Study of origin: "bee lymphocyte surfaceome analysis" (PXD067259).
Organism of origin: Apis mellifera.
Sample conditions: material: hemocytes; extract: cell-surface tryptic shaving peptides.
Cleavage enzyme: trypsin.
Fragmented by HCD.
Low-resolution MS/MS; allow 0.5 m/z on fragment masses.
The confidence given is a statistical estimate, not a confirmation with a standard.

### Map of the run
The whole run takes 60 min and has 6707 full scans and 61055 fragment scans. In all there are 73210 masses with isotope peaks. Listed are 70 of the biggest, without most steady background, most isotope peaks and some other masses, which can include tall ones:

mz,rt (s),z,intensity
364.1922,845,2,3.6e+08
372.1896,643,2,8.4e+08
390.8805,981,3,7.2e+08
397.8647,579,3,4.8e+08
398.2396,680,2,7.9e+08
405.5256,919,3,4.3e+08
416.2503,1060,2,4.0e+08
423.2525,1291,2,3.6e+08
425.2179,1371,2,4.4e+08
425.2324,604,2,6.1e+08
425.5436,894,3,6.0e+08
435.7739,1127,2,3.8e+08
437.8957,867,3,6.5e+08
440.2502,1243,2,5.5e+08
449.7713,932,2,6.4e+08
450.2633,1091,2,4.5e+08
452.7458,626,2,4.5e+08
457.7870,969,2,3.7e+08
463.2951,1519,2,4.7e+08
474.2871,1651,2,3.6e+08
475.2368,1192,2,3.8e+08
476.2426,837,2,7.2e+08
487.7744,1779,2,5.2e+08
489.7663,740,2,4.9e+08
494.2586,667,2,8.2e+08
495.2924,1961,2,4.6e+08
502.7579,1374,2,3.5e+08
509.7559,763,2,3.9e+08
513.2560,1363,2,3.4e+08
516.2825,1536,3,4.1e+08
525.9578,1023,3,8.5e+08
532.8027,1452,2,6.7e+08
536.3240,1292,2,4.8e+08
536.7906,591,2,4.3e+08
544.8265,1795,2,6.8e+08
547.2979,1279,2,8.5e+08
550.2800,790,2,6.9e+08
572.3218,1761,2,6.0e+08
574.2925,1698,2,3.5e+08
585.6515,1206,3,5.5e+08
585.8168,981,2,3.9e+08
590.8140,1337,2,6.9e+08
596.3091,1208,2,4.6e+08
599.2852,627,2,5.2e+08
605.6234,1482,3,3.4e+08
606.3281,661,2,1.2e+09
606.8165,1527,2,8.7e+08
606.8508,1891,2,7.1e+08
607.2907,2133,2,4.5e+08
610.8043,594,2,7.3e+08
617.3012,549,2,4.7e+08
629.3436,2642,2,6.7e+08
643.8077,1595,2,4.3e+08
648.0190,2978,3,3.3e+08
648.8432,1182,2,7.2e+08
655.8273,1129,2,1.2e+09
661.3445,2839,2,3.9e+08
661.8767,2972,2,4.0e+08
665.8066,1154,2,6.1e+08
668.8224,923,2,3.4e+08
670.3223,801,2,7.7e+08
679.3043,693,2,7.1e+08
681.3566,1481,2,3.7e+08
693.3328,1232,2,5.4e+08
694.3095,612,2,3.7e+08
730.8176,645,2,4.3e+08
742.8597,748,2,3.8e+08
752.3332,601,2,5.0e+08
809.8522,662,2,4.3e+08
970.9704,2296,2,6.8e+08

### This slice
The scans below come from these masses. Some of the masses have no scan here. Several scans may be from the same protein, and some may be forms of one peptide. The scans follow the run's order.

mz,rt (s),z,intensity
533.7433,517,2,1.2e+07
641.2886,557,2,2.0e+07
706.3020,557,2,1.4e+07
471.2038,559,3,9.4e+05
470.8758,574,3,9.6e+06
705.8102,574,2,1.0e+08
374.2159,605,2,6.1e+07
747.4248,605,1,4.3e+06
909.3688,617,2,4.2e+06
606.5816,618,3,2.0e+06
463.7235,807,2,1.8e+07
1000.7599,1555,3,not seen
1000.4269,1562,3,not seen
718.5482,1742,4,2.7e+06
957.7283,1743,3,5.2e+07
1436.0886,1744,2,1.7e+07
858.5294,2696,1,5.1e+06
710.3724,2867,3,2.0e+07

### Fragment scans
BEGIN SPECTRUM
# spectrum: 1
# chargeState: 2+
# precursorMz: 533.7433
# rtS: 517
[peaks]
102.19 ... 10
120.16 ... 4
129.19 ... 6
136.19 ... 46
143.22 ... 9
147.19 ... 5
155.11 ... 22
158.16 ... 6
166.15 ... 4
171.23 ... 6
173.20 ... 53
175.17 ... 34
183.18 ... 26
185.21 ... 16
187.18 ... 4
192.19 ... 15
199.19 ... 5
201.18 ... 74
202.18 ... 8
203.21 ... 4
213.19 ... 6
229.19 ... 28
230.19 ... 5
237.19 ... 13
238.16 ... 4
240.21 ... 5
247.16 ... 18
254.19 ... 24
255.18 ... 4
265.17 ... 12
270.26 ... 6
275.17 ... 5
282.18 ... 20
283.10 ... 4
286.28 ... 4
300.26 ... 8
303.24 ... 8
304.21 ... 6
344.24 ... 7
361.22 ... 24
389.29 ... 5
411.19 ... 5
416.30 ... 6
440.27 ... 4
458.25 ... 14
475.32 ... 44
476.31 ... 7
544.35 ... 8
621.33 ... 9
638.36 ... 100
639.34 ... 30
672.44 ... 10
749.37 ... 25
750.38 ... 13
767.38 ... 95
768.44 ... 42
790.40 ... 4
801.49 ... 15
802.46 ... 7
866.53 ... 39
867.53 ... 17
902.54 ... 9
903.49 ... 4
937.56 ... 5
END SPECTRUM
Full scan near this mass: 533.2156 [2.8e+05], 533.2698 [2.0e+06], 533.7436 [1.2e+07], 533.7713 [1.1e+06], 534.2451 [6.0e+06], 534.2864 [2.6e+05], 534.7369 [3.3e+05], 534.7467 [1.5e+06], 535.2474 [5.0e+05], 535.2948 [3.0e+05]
Candidate sequences:
* EAVEYNGER (prob. 0.99)
Protein: Protein disulfide-isomerase (LOC551435, A0A7M7SQD3)
Explained peaks: 175.17 y1, 304.21 y2, 361.22 y3, 475.32 y4, 638.36 y5, 767.38 y6, 866.53 y7, 937.56 y8, 201.18 b2, 300.26 b3, 158.16 y1-NH3, 286.28 y2-H2O, 344.24 y3-NH3, 458.25 y4-NH3, 229.19 y4-H2O^2+, 621.33 y5-NH3, 749.37 y6-H2O, 183.18 b2-H2O, 282.18 b3-H2O, 411.19 b4-H2O, 102.19 a1, 173.20 a2, 136.19 Y immonium, 476.31 y4 isotope, 639.34 y5 isotope, 768.44 y6 isotope, 867.53 y7 isotope

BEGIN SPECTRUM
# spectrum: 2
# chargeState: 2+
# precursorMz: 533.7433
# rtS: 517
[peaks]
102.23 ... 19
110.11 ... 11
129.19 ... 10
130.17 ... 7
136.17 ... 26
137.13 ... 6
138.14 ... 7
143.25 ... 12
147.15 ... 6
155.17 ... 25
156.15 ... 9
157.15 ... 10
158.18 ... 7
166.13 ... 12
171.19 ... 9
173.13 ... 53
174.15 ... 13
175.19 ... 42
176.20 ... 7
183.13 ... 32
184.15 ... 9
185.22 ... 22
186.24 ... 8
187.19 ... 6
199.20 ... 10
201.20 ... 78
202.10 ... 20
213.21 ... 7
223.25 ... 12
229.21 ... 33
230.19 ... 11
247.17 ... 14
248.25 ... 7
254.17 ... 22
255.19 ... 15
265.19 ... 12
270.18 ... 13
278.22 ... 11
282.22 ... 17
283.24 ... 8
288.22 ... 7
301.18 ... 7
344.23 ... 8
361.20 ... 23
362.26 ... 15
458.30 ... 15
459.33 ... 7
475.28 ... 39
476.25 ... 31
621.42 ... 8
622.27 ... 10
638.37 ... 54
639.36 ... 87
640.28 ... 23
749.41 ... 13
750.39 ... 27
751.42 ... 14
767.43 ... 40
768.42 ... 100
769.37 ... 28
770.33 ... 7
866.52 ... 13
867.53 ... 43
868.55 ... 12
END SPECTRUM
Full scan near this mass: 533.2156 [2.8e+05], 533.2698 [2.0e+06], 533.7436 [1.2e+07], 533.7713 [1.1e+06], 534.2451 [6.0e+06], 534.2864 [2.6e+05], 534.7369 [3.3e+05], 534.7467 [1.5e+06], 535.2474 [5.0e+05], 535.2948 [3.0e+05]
Same precursor as scan 1 and at about the same time. Shared peaks include scan 1's b2, y1, y3, y4, y5, y6 and y7.
Candidate sequences:
* EAVEYNGER (prob. 0.99)
Protein: Protein disulfide-isomerase (LOC551435, A0A7M7SQD3)
Explained peaks: 175.19 y1, 361.20 y3, 475.28 y4, 638.37 y5, 767.43 y6, 866.52 y7, 201.20 b2, 157.15 y1-H2O, 344.23 y3-NH3, 458.30 y4-NH3, 621.42 y5-NH3, 749.41 y6-H2O, 750.39 y6-NH3, 183.13 b2-H2O, 282.22 b3-H2O, 173.13 a2, 136.17 Y immonium, 751.42 y6-NH3 isotope

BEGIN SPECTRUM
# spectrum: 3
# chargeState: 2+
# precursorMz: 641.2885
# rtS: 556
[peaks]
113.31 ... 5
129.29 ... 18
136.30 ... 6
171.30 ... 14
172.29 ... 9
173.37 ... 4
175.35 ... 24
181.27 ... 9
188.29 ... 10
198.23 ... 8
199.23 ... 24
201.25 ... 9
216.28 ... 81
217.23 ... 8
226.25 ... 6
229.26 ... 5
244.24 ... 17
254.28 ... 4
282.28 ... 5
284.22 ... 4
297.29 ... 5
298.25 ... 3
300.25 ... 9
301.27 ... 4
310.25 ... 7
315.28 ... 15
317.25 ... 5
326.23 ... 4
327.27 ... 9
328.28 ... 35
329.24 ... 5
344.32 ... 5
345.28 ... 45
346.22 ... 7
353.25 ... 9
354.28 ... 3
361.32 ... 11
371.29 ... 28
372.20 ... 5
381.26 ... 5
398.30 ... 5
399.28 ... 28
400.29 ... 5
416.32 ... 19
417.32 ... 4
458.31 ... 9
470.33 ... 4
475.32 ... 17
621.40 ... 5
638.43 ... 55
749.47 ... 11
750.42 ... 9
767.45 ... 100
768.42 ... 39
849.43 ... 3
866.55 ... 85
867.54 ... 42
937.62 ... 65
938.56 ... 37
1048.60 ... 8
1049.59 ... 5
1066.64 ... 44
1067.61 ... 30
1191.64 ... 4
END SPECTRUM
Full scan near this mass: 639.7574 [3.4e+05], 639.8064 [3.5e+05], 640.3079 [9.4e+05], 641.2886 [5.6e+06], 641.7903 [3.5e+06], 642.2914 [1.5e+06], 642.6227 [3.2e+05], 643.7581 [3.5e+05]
Compared with scan 1, this peptide measures about 215.09 Da heavier. Shared peaks include scan 1's y1, y3, y4, y5, y6, y7 and y8. Shifted by that mass: that scan's b2 to 416.32 (b4 here).
Candidate sequences:
* TNEAVEYNGER (prob. 0.99)
Protein: Protein disulfide-isomerase (LOC551435, A0A7M7SQD3)
Explained peaks: 175.35 y1, 361.32 y3, 475.32 y4, 638.43 y5, 767.45 y6, 866.55 y7, 937.62 y8, 1066.64 y9, 216.28 b2, 345.28 b3, 416.32 b4, 344.32 y3-NH3, 458.31 y4-NH3, 621.40 y5-NH3, 749.47 y6-H2O, 849.43 y7-NH3, 1048.60 y9-H2O, 198.23 b2-H2O, 199.23 b2-NH3, 327.27 b3-H2O, 328.28 b3-NH3, 398.30 b4-H2O, 399.28 b4-NH3, 188.29 a2, 317.25 a3, 136.30 Y immonium, 400.29 b4-NH3 isotope, 417.32 b4 isotope, 768.42 y6 isotope, 867.54 y7 isotope, 938.56 y8 isotope, 1067.61 y9 isotope

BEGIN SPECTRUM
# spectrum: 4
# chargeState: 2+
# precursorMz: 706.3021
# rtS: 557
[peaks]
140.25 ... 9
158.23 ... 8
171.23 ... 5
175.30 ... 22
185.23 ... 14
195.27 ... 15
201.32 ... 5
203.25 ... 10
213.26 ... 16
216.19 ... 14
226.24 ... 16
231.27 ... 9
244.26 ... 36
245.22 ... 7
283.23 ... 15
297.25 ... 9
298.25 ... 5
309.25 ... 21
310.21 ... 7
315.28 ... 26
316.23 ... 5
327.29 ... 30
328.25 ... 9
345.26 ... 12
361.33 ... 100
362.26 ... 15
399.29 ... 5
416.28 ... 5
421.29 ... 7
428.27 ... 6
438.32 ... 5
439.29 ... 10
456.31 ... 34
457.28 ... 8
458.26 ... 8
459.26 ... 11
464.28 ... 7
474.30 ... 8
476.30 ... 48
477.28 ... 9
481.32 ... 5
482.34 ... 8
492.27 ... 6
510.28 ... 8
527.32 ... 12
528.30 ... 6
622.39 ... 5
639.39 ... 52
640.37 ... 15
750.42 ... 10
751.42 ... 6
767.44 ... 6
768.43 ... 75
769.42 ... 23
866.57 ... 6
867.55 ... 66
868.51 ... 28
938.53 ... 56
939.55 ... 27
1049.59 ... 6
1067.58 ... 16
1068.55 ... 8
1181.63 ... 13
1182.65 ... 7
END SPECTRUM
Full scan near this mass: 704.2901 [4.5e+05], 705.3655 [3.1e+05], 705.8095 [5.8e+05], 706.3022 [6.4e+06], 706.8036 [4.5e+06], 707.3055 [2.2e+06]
Against scan 3, this peptide measures about 130.03 Da heavier. The two peak together, so the shorter may have broken off the longer in the ion source. Shared peaks include that scan's y1 and y3. Moved by the same mass: that scan's y5 to 768.43 (y6 here), y8 to 1067.58 (y9 here).
Candidate sequences:
* ETNEAVEYN(deam)GER (prob. 0.95)
Protein: Protein disulfide-isomerase (LOC551435, A0A7M7SQD3)
Explained peaks: 175.30 y1, 361.33 y3, 476.30 y4, 639.39 y5, 768.43 y6, 867.55 y7, 938.53 y8, 1067.58 y9, 1181.63 y10, 231.27 b2, 345.26 b3, 474.30 b4, 158.23 y1-NH3, 459.26 y4-NH3, 622.39 y5-NH3, 750.42 y6-H2O, 1049.59 y9-H2O, 213.26 b2-H2O, 327.29 b3-H2O, 456.31 b4-H2O, 527.32 b5-H2O, 203.25 a2, 362.26 y3 isotope, 477.28 y4 isotope, 640.37 y5 isotope, 769.42 y6 isotope, 868.51 y7 isotope, 939.55 y8 isotope, 1068.55 y9 isotope, 1182.65 y10 isotope

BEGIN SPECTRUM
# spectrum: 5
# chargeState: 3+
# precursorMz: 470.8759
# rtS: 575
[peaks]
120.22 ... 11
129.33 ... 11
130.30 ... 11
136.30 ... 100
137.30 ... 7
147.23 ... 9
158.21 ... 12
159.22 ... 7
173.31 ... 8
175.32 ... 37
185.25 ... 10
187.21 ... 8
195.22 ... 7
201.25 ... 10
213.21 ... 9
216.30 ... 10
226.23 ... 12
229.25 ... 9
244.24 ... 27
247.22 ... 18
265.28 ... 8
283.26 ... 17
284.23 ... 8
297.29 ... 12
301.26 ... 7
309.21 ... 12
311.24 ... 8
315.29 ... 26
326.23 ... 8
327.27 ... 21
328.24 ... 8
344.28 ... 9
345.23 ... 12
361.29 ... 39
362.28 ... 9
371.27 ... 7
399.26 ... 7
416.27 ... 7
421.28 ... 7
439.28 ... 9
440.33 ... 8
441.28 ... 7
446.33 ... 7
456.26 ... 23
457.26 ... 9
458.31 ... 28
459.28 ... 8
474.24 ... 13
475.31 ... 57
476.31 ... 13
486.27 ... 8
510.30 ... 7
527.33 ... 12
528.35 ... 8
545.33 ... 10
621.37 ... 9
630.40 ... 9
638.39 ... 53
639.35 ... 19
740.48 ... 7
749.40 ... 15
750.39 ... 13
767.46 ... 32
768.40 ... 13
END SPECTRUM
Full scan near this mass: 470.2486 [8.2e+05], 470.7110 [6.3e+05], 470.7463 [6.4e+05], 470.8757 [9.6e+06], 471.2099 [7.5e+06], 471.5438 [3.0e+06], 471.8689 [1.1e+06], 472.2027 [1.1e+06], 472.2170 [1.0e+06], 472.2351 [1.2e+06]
Against scan 4, this peptide measures about 0.98 Da lighter. The peaks in common include that scan's b3, b4, y1 and y3.
Candidate sequences:
* ETNEAVEYNGER (prob. 0.99)
Protein: Protein disulfide-isomerase (LOC551435, A0A7M7SQD3)
Explained peaks: 175.32 y1, 361.29 y3, 475.31 y4, 638.39 y5, 767.46 y6, 345.23 b3, 474.24 b4, 545.33 b5, 158.21 y1-NH3, 344.28 y3-NH3, 458.31 y4-NH3, 621.37 y5-NH3, 213.21 b2-H2O, 327.27 b3-H2O, 456.26 b4-H2O, 527.33 b5-H2O, 136.30 Y immonium, 362.28 y3 isotope, 459.28 y4-NH3 isotope, 476.31 y4 isotope, 639.35 y5 isotope, 768.40 y6 isotope

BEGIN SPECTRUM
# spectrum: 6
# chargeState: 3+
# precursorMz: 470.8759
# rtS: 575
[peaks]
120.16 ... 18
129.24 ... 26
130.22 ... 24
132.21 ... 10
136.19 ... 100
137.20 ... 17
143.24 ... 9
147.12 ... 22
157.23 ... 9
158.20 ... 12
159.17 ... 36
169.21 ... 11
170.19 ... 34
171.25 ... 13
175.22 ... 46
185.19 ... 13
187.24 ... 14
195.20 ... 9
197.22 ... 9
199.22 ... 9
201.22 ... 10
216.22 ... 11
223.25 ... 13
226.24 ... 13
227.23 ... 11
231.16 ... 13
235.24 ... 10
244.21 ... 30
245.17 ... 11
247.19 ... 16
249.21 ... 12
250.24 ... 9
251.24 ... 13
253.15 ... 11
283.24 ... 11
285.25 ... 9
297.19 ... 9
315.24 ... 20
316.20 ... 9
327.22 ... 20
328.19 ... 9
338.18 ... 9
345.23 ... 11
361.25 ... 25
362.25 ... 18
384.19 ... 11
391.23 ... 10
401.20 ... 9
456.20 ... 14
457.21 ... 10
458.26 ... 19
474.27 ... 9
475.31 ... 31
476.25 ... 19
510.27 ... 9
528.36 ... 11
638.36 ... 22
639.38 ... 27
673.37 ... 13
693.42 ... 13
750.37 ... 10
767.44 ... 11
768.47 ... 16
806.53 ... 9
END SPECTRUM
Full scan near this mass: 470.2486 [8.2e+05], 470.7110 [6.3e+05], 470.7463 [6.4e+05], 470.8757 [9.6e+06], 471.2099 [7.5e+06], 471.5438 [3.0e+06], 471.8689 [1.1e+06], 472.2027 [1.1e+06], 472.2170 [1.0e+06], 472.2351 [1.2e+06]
Same precursor as scan 5 and at about the same time. Recurring here: that scan's b3, b4, y1, y3, y4, y5 and y6.
Candidate sequences:
* ETNEAVEYNGER (prob. 0.99)
Protein: Protein disulfide-isomerase (LOC551435, A0A7M7SQD3)
Explained peaks: 175.22 y1, 361.25 y3, 475.31 y4, 638.36 y5, 767.44 y6, 384.19 y6^2+, 231.16 b2, 345.23 b3, 474.27 b4, 327.22 b3-H2O, 456.20 b4-H2O, 136.19 Y immonium

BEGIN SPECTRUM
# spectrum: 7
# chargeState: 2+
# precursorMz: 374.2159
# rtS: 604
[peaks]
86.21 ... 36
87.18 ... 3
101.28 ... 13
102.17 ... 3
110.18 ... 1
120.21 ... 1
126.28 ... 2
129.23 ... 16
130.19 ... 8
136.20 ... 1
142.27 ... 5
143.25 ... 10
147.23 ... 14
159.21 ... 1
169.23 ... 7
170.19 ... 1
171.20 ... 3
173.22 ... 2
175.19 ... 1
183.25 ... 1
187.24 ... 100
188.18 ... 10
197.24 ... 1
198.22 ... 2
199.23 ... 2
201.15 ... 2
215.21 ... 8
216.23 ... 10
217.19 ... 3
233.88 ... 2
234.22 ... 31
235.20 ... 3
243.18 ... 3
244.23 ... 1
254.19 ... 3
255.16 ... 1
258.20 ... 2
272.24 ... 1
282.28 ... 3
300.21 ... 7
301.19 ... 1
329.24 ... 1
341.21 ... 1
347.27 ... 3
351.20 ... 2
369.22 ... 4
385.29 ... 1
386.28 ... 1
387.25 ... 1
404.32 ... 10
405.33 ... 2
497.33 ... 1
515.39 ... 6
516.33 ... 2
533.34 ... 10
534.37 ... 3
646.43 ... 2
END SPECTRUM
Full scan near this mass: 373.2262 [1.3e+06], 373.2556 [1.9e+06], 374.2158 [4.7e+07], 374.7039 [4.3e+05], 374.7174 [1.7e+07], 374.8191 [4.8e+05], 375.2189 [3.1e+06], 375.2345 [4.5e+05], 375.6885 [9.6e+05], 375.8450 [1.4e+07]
Candidate sequences:
* TLEGLSK (prob. 0.99)
Protein: Protein disulfide-isomerase (LOC551435, A0A7M7SQD3)
Explained peaks: 147.23 y1, 234.22 y2, 347.27 y3, 404.32 y4, 533.34 y5, 646.43 y6, 215.21 b2, 129.23 y1-H2O, 216.23 y2-H2O, 515.39 y5-H2O, 187.24 a2, 86.21 L/I immonium, 405.33 y4 isotope, 534.37 y5 isotope

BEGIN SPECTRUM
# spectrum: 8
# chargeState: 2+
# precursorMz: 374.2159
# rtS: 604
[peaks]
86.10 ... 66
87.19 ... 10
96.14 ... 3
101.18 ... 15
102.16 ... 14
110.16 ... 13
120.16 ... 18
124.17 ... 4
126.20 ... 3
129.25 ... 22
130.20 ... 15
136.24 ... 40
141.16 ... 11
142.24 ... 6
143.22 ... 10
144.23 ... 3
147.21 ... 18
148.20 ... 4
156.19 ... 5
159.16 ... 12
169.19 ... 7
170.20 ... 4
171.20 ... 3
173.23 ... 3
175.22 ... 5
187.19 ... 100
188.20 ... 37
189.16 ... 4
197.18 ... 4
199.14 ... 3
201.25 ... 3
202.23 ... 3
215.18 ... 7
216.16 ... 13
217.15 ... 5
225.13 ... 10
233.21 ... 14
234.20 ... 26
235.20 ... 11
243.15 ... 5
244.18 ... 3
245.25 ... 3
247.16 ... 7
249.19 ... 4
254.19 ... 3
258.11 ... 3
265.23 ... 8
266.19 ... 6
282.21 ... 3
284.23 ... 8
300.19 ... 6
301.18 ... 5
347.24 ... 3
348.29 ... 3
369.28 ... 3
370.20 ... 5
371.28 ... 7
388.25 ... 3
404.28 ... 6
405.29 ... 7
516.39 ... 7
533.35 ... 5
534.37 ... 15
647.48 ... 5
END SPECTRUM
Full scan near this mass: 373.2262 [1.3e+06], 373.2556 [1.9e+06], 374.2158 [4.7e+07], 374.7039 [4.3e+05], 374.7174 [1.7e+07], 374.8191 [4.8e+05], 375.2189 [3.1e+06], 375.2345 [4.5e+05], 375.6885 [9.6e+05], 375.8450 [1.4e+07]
The same precursor as scan 7 and at about the same time. The peaks in common include that scan's b2, y1, y2, y3, y4 and y5.
Candidate sequences:
* TLEGLSK (prob. 0.99)
Protein: Protein disulfide-isomerase (LOC551435, A0A7M7SQD3)
Explained peaks: 147.21 y1, 234.20 y2, 347.24 y3, 404.28 y4, 533.35 y5, 215.18 b2, 129.25 y1-H2O, 216.16 y2-H2O, 197.18 b2-H2O, 187.19 a2, 86.10 L/I immonium

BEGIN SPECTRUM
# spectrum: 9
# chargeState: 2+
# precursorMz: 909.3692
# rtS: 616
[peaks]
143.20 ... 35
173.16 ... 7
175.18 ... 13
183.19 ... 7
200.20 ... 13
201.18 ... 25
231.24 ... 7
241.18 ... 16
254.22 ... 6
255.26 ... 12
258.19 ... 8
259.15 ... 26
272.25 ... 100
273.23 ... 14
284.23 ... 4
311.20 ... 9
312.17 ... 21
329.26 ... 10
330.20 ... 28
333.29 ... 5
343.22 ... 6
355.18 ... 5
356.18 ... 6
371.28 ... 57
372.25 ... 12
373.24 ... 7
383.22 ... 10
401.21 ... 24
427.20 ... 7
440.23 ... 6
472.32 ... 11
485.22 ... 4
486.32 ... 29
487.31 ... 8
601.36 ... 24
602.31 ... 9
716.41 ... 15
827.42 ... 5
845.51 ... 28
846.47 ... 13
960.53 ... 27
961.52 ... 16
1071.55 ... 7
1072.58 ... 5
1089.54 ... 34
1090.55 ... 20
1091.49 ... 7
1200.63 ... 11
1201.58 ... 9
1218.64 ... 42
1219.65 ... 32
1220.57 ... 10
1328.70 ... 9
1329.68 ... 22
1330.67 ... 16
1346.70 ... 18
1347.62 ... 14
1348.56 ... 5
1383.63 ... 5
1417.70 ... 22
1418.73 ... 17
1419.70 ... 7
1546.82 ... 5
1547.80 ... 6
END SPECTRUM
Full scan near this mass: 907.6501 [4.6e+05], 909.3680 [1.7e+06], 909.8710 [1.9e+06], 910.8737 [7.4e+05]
Candidate sequences:
* AAEEAQEEDEDDDVPR (prob. 0.99)
Protein: Protein disulfide-isomerase (LOC551435, A0A7M7SQD3)
Explained peaks: 175.18 y1, 371.28 y3, 486.32 y4, 601.36 y5, 716.41 y6, 845.51 y7, 960.53 y8, 1089.54 y9, 1218.64 y10, 1346.70 y11, 1417.70 y12, 143.20 b2, 401.21 b4, 472.32 b5, 255.26 y2-NH3, 827.42 y7-H2O, 1071.55 y9-H2O, 1328.70 y11-H2O, 1329.68 y11-NH3, 383.22 b4-H2O, 272.25 y2 or b3, 1200.63 y10-H2O or b11-NH3, 372.25 y3 isotope, 487.31 y4 isotope, 602.31 y5 isotope, 846.47 y7 isotope, 961.52 y8 isotope, 1090.55 y9 isotope, 1219.65 y10 isotope, 1330.67 y11-NH3 isotope, 1347.62 y11 isotope, 1418.73 y12 isotope

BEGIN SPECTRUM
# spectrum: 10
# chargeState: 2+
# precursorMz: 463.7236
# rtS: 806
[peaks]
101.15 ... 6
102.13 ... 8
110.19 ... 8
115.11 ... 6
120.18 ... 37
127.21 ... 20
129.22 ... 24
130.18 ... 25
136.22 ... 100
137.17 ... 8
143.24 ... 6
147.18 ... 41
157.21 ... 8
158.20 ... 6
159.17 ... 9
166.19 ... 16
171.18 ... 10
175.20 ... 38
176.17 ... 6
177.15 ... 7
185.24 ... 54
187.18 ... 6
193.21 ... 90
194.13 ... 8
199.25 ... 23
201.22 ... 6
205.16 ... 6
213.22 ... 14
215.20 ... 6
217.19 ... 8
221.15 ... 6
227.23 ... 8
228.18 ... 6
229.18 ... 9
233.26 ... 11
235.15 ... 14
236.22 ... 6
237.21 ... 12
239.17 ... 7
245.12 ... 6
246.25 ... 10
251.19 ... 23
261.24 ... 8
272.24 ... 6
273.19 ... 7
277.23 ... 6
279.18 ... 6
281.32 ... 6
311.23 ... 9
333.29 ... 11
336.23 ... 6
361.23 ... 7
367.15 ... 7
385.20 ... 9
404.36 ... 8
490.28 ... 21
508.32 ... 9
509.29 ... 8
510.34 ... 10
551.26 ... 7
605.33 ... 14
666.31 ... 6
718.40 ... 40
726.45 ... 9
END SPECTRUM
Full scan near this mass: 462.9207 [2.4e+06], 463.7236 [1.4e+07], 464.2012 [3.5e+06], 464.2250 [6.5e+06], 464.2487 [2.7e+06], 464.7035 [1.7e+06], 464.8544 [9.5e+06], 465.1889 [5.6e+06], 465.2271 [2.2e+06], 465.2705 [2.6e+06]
Candidate sequences: none found

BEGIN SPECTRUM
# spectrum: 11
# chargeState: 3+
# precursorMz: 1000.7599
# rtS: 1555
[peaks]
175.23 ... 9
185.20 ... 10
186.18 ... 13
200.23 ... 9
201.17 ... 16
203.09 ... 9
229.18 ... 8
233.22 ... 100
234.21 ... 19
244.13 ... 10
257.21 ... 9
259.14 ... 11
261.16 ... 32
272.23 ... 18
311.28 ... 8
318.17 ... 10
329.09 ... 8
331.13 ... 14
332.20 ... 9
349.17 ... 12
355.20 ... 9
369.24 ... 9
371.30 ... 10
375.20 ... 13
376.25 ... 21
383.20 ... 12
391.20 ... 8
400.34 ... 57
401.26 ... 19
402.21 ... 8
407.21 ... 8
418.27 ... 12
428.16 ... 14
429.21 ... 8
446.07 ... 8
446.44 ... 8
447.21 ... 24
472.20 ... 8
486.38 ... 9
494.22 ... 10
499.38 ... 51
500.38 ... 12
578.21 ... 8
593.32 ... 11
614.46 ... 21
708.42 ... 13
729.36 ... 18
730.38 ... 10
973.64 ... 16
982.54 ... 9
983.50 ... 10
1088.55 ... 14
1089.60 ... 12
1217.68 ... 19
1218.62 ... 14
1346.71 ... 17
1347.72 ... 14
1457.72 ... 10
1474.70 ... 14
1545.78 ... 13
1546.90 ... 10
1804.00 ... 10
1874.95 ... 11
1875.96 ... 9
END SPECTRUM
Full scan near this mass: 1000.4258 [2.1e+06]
Candidate sequences:
* FIDSDGAYGQAAEEAQEEDEDDDVPRK as its M+1 isotope (prob. 0.99)
Protein: Protein disulfide-isomerase (LOC551435, A0A7M7SQD3)
Explained peaks: 400.34 y3, 499.38 y4, 614.46 y5, 729.36 y6, 1088.55 y9, 1217.68 y10, 1346.71 y11, 1474.70 y12, 1545.78 y13, 1874.95 y16, 261.16 b2, 376.25 b3, 578.21 b5, 318.17 b6^2+, 1457.72 y12-NH3, 233.22 a2, 973.64 y17^2+ or y8, 401.26 y3 isotope, 500.38 y4 isotope, 730.38 y6 isotope, 1089.60 y9 isotope, 1218.62 y10 isotope, 1347.72 y11 isotope, 1546.90 y13 isotope, 1875.96 y16 isotope

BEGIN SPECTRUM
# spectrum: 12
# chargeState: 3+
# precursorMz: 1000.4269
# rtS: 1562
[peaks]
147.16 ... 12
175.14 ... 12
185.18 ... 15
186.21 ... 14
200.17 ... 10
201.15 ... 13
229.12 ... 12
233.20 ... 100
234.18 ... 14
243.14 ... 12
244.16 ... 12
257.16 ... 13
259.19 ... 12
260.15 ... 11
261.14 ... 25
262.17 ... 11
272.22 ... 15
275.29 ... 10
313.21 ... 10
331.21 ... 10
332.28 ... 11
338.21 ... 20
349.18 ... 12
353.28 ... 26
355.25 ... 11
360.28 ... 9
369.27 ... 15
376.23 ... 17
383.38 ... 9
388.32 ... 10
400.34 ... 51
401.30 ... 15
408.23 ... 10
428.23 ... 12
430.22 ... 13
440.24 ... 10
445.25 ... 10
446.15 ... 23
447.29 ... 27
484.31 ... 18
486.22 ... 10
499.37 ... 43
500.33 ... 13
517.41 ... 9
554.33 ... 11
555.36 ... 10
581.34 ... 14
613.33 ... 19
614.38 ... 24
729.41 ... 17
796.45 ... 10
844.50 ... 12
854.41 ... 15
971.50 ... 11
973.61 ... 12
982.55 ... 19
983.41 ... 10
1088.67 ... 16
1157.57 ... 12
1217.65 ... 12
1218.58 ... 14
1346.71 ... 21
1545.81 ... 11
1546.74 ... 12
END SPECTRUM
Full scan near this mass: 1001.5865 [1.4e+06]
Candidate sequences:
* FIDSDGAYGQAAEEAQEEDEDDDVPRK (prob. 0.99)
Protein: Protein disulfide-isomerase (LOC551435, A0A7M7SQD3)
Explained peaks: 147.16 y1, 400.34 y3, 499.37 y4, 614.38 y5, 729.41 y6, 844.50 y7, 1088.67 y9, 1217.65 y10, 1346.71 y11, 1545.81 y13, 261.14 b2, 376.23 b3, 243.14 b2-H2O, 445.25 b4-H2O, 233.20 a2, 973.61 y17^2+ or y8, 401.30 y3 isotope, 500.33 y4 isotope, 1546.74 y13 isotope

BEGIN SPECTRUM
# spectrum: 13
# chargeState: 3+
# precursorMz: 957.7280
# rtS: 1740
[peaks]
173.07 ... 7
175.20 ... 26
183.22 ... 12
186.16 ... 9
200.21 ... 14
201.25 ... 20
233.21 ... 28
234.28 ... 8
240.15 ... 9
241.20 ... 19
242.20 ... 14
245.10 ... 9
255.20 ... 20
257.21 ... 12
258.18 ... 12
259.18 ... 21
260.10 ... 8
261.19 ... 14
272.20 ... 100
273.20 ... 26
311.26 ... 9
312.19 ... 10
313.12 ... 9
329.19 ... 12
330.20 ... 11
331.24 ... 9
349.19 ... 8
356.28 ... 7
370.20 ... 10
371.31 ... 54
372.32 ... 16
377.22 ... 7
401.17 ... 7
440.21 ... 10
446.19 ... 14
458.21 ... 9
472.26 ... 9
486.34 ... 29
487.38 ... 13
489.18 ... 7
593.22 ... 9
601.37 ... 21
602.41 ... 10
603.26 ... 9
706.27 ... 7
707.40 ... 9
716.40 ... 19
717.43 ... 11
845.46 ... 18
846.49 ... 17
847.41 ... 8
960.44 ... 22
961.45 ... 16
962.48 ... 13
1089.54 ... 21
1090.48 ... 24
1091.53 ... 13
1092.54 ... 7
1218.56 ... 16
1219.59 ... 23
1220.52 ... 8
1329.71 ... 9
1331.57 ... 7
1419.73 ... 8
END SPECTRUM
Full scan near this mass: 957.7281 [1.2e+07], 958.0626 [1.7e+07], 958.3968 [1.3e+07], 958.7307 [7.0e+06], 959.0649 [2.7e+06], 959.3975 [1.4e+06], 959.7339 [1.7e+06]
Relative to scan 12, this peptide measures about 128.10 Da lighter. Shared peaks include scan 12's b2. Moved by the same mass: that scan's y3 to 272.20 (y2 here), y4 to 371.31 (y3 here), y5 to 486.34 (y4 here), y6 to 601.37 (y5 here), y7 to 716.40 (y6 here).
Candidate sequences:
* FIDSDGAYGQAAEEAQEEDEDDDVPR (prob. 0.90)
Protein: Protein disulfide-isomerase (LOC551435, A0A7M7SQD3)
Explained peaks: 175.20 y1, 272.20 y2, 371.31 y3, 186.16 y3^2+, 486.34 y4, 601.37 y5, 716.40 y6, 845.46 y7, 960.44 y8, 1089.54 y9, 1218.56 y10, 261.19 b2, 706.27 b7, 255.20 y2-NH3, 233.21 a2, 372.32 y3 isotope, 602.41 y5 isotope, 717.43 y6 isotope, 961.45 y8 isotope

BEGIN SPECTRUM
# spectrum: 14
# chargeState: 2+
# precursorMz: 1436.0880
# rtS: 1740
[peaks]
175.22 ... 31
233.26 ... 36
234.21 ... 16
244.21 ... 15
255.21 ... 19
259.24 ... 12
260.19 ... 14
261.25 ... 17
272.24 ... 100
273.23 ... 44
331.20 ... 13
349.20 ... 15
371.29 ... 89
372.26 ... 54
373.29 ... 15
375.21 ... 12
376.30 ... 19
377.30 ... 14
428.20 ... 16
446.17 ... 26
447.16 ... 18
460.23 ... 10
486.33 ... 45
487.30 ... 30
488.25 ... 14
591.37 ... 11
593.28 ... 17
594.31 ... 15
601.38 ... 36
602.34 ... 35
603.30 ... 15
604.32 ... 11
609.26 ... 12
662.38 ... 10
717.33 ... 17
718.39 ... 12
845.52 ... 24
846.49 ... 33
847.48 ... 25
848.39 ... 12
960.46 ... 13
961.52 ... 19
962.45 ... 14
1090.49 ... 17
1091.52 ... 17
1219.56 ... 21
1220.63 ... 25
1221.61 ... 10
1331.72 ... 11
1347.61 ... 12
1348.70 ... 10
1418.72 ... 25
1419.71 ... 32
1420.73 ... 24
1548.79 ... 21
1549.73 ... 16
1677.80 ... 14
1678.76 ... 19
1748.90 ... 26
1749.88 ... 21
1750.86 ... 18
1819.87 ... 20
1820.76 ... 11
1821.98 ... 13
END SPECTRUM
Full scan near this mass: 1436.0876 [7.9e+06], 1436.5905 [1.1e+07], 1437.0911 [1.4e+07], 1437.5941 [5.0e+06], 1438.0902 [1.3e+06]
The same neutral mass as scan 13, at another charge and at about the same time. Shared peaks include scan 13's b2, y1, y2, y3, y4, y5, y7 and y8.
Candidate sequences:
* FIDSDGAYGQAAEEAQEEDEDDDVPR (prob. 0.90)
Protein: Protein disulfide-isomerase (LOC551435, A0A7M7SQD3)
Explained peaks: 175.22 y1, 272.24 y2, 371.29 y3, 486.33 y4, 601.38 y5, 845.52 y7, 960.46 y8, 261.25 b2, 376.30 b3, 255.21 y2-NH3, 244.21 b2-NH3, 233.26 a2

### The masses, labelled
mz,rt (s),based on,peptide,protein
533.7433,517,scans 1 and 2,EAVEYNGER,Protein disulfide-isomerase (A0A7M7SQD3)
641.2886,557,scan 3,TNEAVEYNGER,Protein disulfide-isomerase (A0A7M7SQD3)
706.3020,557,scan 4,ETNEAVEYN(deam)GER,Protein disulfide-isomerase (A0A7M7SQD3)
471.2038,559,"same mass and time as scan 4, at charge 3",ETNEAVEYN(deam)GER,Protein disulfide-isomerase (A0A7M7SQD3)
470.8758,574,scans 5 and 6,ETNEAVEYNGER,Protein disulfide-isomerase (A0A7M7SQD3)
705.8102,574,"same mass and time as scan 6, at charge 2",ETNEAVEYNGER,Protein disulfide-isomerase (A0A7M7SQD3)
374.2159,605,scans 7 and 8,TLEGLSK,Protein disulfide-isomerase (A0A7M7SQD3)
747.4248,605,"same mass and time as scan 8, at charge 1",TLEGLSK,Protein disulfide-isomerase (A0A7M7SQD3)
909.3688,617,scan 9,AAEEAQEEDEDDDVPR,Protein disulfide-isomerase (A0A7M7SQD3)
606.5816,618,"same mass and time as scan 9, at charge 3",AAEEAQEEDEDDDVPR,Protein disulfide-isomerase (A0A7M7SQD3)
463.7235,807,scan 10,not assigned,-
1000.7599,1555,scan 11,FIDSDGAYGQAAEEAQEEDEDDDVPRK as its M+1 isotope,Protein disulfide-isomerase (A0A7M7SQD3)
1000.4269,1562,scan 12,FIDSDGAYGQAAEEAQEEDEDDDVPRK,Protein disulfide-isomerase (A0A7M7SQD3)
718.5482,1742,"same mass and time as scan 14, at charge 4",FIDSDGAYGQAAEEAQEEDEDDDVPR,Protein disulfide-isomerase (A0A7M7SQD3)
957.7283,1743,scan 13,FIDSDGAYGQAAEEAQEEDEDDDVPR,Protein disulfide-isomerase (A0A7M7SQD3)
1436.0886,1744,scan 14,FIDSDGAYGQAAEEAQEEDEDDDVPR,Protein disulfide-isomerase (A0A7M7SQD3)
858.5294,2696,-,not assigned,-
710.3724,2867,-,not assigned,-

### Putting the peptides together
- Scans 1, 2, 3, 4, 5, 6, 7, 8, 9, 11, 12, 13 and 14: 7 peptides of Protein disulfide-isomerase (LOC551435, A0A7M7SQD3). These scans cover residues 447-492 of its 495 residues.